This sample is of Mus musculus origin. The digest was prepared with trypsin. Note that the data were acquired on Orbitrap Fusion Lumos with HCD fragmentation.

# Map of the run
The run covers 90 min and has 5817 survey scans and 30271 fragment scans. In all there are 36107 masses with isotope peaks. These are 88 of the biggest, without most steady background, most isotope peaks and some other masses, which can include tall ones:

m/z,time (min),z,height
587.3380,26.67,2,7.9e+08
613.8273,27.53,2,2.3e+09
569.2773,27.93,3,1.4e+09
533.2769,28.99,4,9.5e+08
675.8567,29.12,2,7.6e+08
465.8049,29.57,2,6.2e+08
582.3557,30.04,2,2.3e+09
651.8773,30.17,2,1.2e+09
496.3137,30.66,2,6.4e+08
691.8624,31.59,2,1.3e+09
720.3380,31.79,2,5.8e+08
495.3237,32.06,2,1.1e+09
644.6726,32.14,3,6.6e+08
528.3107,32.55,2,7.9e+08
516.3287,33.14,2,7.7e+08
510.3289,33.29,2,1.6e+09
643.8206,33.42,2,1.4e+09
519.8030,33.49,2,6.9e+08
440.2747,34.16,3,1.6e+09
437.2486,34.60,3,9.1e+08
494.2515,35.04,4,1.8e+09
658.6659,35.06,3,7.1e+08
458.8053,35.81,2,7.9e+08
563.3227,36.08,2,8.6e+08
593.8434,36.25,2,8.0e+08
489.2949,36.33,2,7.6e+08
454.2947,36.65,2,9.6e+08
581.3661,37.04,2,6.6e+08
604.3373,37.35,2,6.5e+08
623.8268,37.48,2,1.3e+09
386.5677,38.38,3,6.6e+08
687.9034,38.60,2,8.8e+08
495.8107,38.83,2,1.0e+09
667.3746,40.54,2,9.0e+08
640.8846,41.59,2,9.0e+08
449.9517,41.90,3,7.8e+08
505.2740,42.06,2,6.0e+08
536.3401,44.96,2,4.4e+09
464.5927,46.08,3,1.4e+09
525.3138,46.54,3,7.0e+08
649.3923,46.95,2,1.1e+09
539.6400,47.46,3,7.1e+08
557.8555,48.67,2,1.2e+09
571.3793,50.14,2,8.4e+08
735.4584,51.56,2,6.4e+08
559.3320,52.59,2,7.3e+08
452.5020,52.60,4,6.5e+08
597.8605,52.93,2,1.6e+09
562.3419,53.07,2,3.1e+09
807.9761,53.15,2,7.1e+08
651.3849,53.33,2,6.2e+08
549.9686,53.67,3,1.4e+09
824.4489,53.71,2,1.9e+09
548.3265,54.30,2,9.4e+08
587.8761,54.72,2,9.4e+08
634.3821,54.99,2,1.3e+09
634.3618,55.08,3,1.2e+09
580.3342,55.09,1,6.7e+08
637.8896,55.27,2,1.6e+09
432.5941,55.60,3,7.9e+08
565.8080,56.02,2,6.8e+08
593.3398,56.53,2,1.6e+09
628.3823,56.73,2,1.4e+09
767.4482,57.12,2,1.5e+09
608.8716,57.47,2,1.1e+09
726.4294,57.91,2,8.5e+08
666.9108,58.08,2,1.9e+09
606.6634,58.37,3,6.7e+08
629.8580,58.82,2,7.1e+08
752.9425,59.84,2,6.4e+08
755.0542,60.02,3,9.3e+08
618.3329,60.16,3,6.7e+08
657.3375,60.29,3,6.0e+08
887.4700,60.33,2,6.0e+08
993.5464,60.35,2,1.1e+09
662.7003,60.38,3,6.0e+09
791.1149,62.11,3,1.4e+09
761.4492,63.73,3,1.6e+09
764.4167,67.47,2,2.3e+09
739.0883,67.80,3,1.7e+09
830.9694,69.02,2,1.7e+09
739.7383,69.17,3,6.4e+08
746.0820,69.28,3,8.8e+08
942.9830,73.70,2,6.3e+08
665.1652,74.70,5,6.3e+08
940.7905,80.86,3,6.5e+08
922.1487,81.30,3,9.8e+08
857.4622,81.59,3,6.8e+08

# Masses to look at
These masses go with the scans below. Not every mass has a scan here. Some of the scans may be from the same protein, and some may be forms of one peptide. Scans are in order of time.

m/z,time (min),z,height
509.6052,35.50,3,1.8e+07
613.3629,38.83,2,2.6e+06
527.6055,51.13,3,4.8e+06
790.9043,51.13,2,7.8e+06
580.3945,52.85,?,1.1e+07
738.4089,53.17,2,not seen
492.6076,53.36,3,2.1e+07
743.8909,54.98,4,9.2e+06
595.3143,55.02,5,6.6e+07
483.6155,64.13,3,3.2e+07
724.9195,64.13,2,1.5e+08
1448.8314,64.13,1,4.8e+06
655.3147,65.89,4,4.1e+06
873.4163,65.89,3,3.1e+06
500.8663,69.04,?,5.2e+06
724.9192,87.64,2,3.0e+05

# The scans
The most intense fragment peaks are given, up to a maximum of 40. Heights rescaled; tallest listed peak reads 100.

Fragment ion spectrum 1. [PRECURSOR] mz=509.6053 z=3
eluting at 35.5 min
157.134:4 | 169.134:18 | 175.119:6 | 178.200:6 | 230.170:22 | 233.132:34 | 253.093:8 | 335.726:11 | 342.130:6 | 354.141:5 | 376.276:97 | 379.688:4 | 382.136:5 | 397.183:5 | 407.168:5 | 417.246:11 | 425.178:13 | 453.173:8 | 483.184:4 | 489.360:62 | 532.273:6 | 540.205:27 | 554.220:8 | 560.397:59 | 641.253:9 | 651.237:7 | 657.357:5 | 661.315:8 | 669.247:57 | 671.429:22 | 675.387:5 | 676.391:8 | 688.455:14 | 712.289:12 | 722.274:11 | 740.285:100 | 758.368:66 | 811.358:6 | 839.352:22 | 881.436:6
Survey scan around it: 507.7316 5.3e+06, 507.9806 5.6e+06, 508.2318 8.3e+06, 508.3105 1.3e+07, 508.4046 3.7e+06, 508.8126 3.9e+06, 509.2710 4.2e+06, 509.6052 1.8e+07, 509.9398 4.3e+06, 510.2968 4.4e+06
Peak identities:
  230.170 cleaved tag
  253.093 int. HD
  354.141 int. THD
  376.276 y_1
  382.136 int. HDE
  397.183 a_4
  407.168 b_4-H2O
  425.178 b_4
  453.173 int. HDEA
  483.184 int. THDE
  489.360 y_2
  540.205 b_5
  560.397 y_3
  641.253 a_6
  651.237 b_6-H2O
  669.247 b_6
  671.429 y_4-NH3
  688.455 y_4
  712.289 a_7
  722.274 b_7-H2O
  740.285 b_7
  811.358 a_8
  839.352 b_8
Putative peptide: DATHDEAVQALK[+229.1629] - very high
Protein: Beta-1-syntrophin (Sntb1, Q99L88)

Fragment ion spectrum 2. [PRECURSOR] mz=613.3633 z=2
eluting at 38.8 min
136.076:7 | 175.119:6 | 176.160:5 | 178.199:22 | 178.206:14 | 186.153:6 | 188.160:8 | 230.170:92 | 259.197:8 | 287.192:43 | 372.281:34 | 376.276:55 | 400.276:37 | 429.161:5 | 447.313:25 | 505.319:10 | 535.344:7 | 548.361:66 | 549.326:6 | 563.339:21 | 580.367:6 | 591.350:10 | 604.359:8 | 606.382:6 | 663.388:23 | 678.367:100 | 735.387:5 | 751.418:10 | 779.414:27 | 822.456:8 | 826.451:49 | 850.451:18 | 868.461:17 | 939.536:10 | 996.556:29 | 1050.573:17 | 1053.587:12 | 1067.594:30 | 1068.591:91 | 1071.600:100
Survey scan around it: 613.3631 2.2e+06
Peak identities:
  136.076 imm Y
  230.170 cleaved tag
  259.197 a_1
  287.192 b_1
  372.281 a_2
  376.276 y_1
  400.276 b_2
  447.313 y_2
  535.344 a_3
  548.361 y_3
  563.339 b_3
  604.359 prec-H2O++
  663.388 y_4
  678.367 b_4
  751.418 a_5
  779.414 b_5
  822.456 a_6
  826.451 y_5
  850.451 b_6
  939.536 y_6
Putative peptide: [+229.1629]-GIYDTAK[+229.1629] - very high
Protein: ADP/ATP translocase 2 (Slc25a5, P51881)

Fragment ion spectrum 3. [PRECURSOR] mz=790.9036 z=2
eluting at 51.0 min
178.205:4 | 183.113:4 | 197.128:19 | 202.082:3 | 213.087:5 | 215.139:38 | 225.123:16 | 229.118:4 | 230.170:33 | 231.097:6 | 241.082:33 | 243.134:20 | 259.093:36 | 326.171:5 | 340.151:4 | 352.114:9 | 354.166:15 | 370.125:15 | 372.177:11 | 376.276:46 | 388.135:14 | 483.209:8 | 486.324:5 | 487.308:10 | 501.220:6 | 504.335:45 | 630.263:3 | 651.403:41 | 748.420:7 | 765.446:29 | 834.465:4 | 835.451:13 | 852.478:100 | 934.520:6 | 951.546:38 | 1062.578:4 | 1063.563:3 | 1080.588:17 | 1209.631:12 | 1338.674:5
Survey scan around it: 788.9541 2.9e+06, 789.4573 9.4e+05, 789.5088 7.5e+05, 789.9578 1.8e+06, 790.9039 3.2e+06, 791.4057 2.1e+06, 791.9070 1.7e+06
Peak identities:
  202.082 int. SN
  215.139 a_2
  225.123 b_2-H2O
  229.118 int. EV
  230.170 cleaved tag
  231.097 int. EE-CO
  241.082 int. EE-H2O
  243.134 b_2
  259.093 int. EE
  354.166 b_3-H2O
  370.125 int. EEE-H2O
  372.177 b_3
  376.276 y_1
  388.135 int. EEE
  483.209 b_4-H2O
  486.324 y_2-H2O
  487.308 y_2-NH3
  501.220 b_4
  504.335 y_2
  630.263 b_5
  651.403 y_3
  748.420 y_4-NH3
  765.446 y_4
  834.465 y_5-H2O
  835.451 y_5-NH3
  852.478 y_5
  934.520 y_6-NH3
  951.546 y_6
  1062.578 y_7-H2O
  1063.563 y_7-NH3
  1080.588 y_7
  1209.631 y_8
  1338.674 y_9
Putative peptide: ELEEEVSNFQK[+229.1629] - very high
Protein: Septin-11 (Septin11, Q8C1B7)

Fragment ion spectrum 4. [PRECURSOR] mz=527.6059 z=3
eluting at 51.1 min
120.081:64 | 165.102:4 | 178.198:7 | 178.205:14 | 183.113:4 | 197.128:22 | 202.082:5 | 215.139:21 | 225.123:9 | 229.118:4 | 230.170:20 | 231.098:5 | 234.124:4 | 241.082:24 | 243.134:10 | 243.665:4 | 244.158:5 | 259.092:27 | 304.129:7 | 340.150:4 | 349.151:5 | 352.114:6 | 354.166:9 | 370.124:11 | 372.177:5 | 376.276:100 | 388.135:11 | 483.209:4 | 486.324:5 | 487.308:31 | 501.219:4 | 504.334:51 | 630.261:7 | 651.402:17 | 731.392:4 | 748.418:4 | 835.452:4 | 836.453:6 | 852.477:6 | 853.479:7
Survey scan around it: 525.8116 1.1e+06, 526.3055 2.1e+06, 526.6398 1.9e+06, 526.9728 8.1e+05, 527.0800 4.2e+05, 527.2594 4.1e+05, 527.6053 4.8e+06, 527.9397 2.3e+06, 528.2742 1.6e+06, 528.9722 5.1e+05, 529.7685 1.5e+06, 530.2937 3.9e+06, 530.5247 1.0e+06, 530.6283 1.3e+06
Same neutral mass as scan 3, in a different charge state and at about the same time. The peaks in common include scan 3's b_2, b_3, b_4, b_5, y_1, y_2, y_3 and y_5.
Peak identities:
  120.081 imm F
  202.082 int. SN
  215.139 a_2
  225.123 b_2-H2O
  229.118 int. EV
  230.170 cleaved tag
  231.098 int. EE-CO
  241.082 int. EE-H2O
  243.134 b_2
  244.158 y_2-NH3++
  259.092 int. EE
  349.151 int. SNF
  354.166 b_3-H2O
  370.124 int. EEE-H2O
  372.177 b_3
  376.276 y_1
  388.135 int. EEE
  483.209 b_4-H2O
  486.324 y_2-H2O
  487.308 y_2-NH3
  501.219 b_4
  504.334 y_2
  630.261 b_5
  651.402 y_3
  748.418 y_4-NH3
  835.452 y_5-NH3
  852.477 y_5
  853.479 y_5 M+1
Putative peptide: ELEEEVSNFQK[+229.1629] - very high
Protein: Septin-11 (Septin11, Q8C1B7)

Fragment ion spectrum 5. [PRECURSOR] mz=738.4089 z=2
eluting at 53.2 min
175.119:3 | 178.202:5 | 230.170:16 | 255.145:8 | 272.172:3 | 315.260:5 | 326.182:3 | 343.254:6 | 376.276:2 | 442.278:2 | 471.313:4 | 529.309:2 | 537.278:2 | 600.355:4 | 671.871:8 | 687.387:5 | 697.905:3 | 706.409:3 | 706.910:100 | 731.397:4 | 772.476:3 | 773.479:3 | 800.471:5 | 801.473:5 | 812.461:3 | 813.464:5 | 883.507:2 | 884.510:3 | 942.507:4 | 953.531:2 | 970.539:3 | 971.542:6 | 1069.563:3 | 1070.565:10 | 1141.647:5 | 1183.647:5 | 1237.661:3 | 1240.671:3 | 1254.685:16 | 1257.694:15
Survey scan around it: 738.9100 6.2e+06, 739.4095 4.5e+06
Peak identities:
  175.119 y_1
  230.170 cleaved tag
  255.145 y_2-NH3
  272.172 y_2
  315.260 a_1
  326.182 y_3-NH3
  343.254 b_1
  442.278 y_4
  471.313 b_2
  529.309 y_5
  600.355 b_3
  687.387 b_4
  706.409 prec-CH4SO++
  772.476 a_5
  800.471 b_5
  812.461 y_8-CH4SO
  883.507 b_6-CH4SO
  884.510 b_6-CH4SO M+1
  970.539 b_7-CH4SO
  1069.563 y_10-CH4SO
Putative peptide: [+229.1629]-LQESLM[+15.9949]SVAPR - very high
Protein: 4-aminobutyrate aminotransferase, mitochondrial (Abat, P61922)

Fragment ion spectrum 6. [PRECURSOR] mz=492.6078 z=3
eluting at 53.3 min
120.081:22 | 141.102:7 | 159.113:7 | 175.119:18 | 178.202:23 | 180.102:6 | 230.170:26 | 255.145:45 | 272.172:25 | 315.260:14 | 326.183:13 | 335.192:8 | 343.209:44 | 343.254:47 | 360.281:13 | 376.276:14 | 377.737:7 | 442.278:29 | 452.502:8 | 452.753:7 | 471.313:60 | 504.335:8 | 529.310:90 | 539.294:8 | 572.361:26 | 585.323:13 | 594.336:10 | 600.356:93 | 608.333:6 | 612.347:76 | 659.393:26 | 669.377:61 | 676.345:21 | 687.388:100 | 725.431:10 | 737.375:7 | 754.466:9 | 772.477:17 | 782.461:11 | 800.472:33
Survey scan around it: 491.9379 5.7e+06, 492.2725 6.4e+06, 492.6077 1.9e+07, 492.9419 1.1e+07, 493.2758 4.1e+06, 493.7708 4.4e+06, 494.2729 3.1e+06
Same neutral mass as scan 5, in a different charge state and at about the same time. Shared peaks include that scan's b_2, b_3, b_4, b_5, y_1, y_2, y_4 and y_5.
Peak identities:
  175.119 y_1
  230.170 cleaved tag
  255.145 y_2-NH3
  272.172 y_2
  315.260 a_1
  326.183 y_3-NH3
  343.209 y_3
  343.254 b_1
  442.278 y_4
  471.313 b_2
  529.310 y_5
  572.361 a_3
  600.356 b_3
  612.347 y_6-CH4SO
  659.393 a_4
  669.377 b_4-H2O
  676.345 y_6
  687.388 b_4
  725.431 y_7-CH4SO
  772.477 a_5
  782.461 b_5-H2O
  800.472 b_5
Putative peptide: [+229.1629]-LQESLM[+15.9949]SVAPR - very high
Protein: 4-aminobutyrate aminotransferase, mitochondrial (Abat, P61922)

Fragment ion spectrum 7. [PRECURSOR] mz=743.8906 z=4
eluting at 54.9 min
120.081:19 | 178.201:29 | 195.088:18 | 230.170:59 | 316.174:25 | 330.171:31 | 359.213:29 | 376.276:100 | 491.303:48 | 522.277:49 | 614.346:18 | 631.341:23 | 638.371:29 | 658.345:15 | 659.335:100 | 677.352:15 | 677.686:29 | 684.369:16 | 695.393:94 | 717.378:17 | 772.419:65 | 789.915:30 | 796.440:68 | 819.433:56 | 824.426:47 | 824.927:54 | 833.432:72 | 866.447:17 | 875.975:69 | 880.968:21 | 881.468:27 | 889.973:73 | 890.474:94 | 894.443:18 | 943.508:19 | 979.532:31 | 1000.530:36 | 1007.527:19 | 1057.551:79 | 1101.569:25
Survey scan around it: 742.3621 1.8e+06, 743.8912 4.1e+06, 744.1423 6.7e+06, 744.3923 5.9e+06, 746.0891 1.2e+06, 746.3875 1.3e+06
Peak identities:
  120.081 imm F
  195.088 int. HG
  230.170 cleaved tag
  330.171 b_3++
  359.213 b_1
  376.276 y_1
  491.303 y_2
  522.277 b_2
  631.341 a_3
  638.371 y_3
  658.345 b_15+++
  659.335 b_3
  677.352 b_16+++
  677.686 b_16+++ M+1
  684.369 b_9++
  695.393 y_4
  772.419 b_4
  789.915 b_11++
  796.440 y_5
  824.426 b_12-H2O++
  824.927 b_12-H2O++ M+1
  833.432 b_12++
  880.968 b_13-H2O++
  881.468 b_13-NH3++
  889.973 b_13++
  890.474 b_13++ M+1
  943.508 y_6
  1000.530 y_7
  1057.551 y_8
Putative peptide: [+229.1629]-EYHLPVNREPNSLHGGFTGFDK[+229.1629] - very high
Protein: Galactose mutarotase (Galm, Q8K157)

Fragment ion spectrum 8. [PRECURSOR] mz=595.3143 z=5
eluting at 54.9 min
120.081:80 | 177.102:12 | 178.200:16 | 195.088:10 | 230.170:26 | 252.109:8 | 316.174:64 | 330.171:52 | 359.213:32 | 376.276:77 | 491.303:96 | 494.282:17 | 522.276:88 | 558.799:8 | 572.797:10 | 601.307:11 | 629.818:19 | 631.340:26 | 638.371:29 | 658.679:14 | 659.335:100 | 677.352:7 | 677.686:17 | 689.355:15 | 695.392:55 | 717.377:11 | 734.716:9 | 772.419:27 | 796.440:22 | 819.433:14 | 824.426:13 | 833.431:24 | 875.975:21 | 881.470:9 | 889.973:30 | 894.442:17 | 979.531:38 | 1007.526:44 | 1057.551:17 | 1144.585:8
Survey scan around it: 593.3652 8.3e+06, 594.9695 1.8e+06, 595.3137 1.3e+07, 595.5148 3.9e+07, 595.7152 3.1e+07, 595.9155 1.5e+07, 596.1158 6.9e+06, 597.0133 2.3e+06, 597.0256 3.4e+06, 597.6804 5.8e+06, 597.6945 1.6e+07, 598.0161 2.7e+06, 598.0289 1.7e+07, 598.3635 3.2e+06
The same neutral mass as scan 7, at another charge and at about the same time. Shared peaks include scan 7's b_13++, b_16+++, y_1, y_2, y_3, y_4, y_5 and y_8.
Peak identities:
  120.081 imm F
  195.088 int. HG
  230.170 cleaved tag
  252.109 int. HGG
  330.171 b_3++
  359.213 b_1
  376.276 y_1
  491.303 y_2
  494.282 a_2
  522.276 b_2
  631.340 a_3
  638.371 y_3
  659.335 b_3
  677.352 b_16+++
  677.686 b_16+++ M+1
  689.355 y_11-NH3++
  695.392 y_4
  772.419 b_4
  796.440 y_5
  824.426 b_12-H2O++
  833.431 b_12++
  889.973 b_13++
  1057.551 y_8
Putative peptide: [+229.1629]-EYHLPVNREPNSLHGGFTGFDK[+229.1629] - very high
Protein: Galactose mutarotase (Galm, Q8K157)

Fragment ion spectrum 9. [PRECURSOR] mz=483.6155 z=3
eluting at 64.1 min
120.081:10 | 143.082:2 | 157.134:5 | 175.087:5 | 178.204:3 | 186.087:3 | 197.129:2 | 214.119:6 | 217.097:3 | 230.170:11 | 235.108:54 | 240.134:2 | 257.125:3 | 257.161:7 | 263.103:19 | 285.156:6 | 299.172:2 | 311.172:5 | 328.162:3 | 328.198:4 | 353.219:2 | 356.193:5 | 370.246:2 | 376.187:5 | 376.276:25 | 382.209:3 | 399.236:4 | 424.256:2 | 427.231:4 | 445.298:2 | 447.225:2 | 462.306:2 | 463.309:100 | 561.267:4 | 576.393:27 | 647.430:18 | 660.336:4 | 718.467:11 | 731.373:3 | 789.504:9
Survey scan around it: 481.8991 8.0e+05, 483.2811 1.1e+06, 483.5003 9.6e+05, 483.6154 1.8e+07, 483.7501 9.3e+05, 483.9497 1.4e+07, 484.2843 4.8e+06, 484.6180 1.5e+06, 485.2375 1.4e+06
Peak identities:
  120.081 imm F
  143.082 int. AA
  186.087 int. AGG
  214.119 int. GGV
  230.170 cleaved tag
  235.108 a_2
  263.103 b_2
  285.156 int. AGGV
  299.172 int. LAGG
  376.187 b_3
  376.276 y_1
  445.298 y_2-H2O
  447.225 b_4
  463.309 y_2
  561.267 b_6
  576.393 y_3
  647.430 y_4
  660.336 b_7
  718.467 y_5
  731.373 b_8
  789.504 y_6
Putative peptide: DFLAGGVAAAISK[+229.1629] - very high
Protein: ADP/ATP translocase 2 (Slc25a5, P51881)

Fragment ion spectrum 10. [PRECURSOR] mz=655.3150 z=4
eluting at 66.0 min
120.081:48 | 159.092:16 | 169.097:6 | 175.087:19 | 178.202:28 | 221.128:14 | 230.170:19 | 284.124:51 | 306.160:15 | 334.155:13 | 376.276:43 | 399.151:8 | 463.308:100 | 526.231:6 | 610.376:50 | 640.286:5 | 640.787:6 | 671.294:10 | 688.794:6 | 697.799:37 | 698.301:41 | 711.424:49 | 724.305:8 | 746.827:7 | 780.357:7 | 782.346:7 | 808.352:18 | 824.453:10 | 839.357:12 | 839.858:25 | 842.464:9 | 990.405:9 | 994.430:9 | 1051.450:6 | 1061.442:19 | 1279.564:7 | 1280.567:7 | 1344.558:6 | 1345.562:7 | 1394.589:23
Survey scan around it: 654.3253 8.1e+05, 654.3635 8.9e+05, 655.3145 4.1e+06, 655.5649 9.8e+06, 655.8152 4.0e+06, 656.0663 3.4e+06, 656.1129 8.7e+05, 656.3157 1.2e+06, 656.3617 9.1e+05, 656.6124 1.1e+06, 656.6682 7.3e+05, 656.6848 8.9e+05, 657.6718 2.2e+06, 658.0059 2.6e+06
Peak identities:
  120.081 imm F
  159.092 imm W
  169.097 int. PA
  230.170 cleaved tag
  284.124 int. DPA
  306.160 a_2
  334.155 b_2
  376.276 y_1
  399.151 int. DDPA
  463.308 y_2
  526.231 b_8++
  610.376 y_3
  640.286 b_10++
  640.787 b_10++ M+1
  671.294 b_5
  688.794 b_11-H2O++
  697.799 b_11++
  698.301 b_11++ M+1
  711.424 y_4
  780.357 a_6
  808.352 b_6
  824.453 y_5-H2O
  839.357 b_14++
  842.464 y_5
  994.430 b_7
  1051.450 b_8
  1279.564 b_10
  1280.567 b_10 M+1
  1394.589 b_11
Putative peptide: FWAHEHWGLDDPADVMTFSK[+229.1629] - very high
Protein: 4-aminobutyrate aminotransferase, mitochondrial (Abat, P61922)

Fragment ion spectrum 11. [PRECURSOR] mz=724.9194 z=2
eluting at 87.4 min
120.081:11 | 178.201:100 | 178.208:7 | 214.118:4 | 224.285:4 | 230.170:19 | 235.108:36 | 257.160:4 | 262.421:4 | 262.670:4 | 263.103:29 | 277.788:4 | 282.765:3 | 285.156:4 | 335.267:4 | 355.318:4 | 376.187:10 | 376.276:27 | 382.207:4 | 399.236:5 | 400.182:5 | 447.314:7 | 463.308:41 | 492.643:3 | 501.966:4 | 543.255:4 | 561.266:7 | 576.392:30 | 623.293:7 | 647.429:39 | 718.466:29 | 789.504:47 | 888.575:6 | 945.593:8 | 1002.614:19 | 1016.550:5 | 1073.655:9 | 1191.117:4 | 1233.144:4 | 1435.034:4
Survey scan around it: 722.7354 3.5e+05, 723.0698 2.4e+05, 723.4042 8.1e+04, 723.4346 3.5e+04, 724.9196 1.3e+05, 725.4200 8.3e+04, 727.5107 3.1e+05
The same neutral mass as scan 9, at another charge, but 23 min later. Recurring here: scan 9's b_3, b_6, y_1, y_2, y_3, y_4, y_5 and y_6.
Peak identities:
  120.081 imm F
  214.118 int. GGV
  230.170 cleaved tag
  235.108 a_2
  263.103 b_2
  285.156 int. AGGV
  376.187 b_3
  376.276 y_1
  463.308 y_2
  543.255 b_6-H2O
  561.266 b_6
  576.392 y_3
  647.429 y_4
  718.466 y_5
  789.504 y_6
  888.575 y_7
  945.593 y_8
  1002.614 y_9
  1073.655 y_10
Putative peptide: DFLAGGVAAAISK[+229.1629] - very high
Protein: ADP/ATP translocase 2 (Slc25a5, P51881)

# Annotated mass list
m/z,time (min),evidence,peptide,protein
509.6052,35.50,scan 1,DATHDEAVQALK[+229.1629],Sntb1
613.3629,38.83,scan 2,[+229.1629]-GIYDTAK[+229.1629],Slc25a5
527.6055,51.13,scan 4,ELEEEVSNFQK[+229.1629],Septin11
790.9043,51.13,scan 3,ELEEEVSNFQK[+229.1629],Septin11
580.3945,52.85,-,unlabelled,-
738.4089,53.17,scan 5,[+229.1629]-LQESLM[+15.9949]SVAPR,Abat
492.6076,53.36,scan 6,[+229.1629]-LQESLM[+15.9949]SVAPR,Abat
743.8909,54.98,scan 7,[+229.1629]-EYHLPVNREPNSLHGGFTGFDK[+229.1629],Galm
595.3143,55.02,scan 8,[+229.1629]-EYHLPVNREPNSLHGGFTGFDK[+229.1629],Galm
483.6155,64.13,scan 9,DFLAGGVAAAISK[+229.1629],Slc25a5
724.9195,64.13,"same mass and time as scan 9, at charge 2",DFLAGGVAAAISK[+229.1629],Slc25a5
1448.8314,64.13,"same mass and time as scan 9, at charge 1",DFLAGGVAAAISK[+229.1629],Slc25a5
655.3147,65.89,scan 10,FWAHEHWGLDDPADVMTFSK[+229.1629],Abat
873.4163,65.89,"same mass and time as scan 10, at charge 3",FWAHEHWGLDDPADVMTFSK[+229.1629],Abat
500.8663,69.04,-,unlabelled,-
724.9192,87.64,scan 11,DFLAGGVAAAISK[+229.1629],Slc25a5

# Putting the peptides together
- Scans 2, 9 and 11: 2 peptides of ADP/ATP translocase 2 (Slc25a5, P51881). These scans cover residues 11-23 and 193-199 of its 298 residues.
- Scans 5, 6 and 10: 2 peptides of 4-aminobutyrate aminotransferase, mitochondrial (Abat, P61922). These scans cover residues 143-153 and 338-357 of its 500 residues.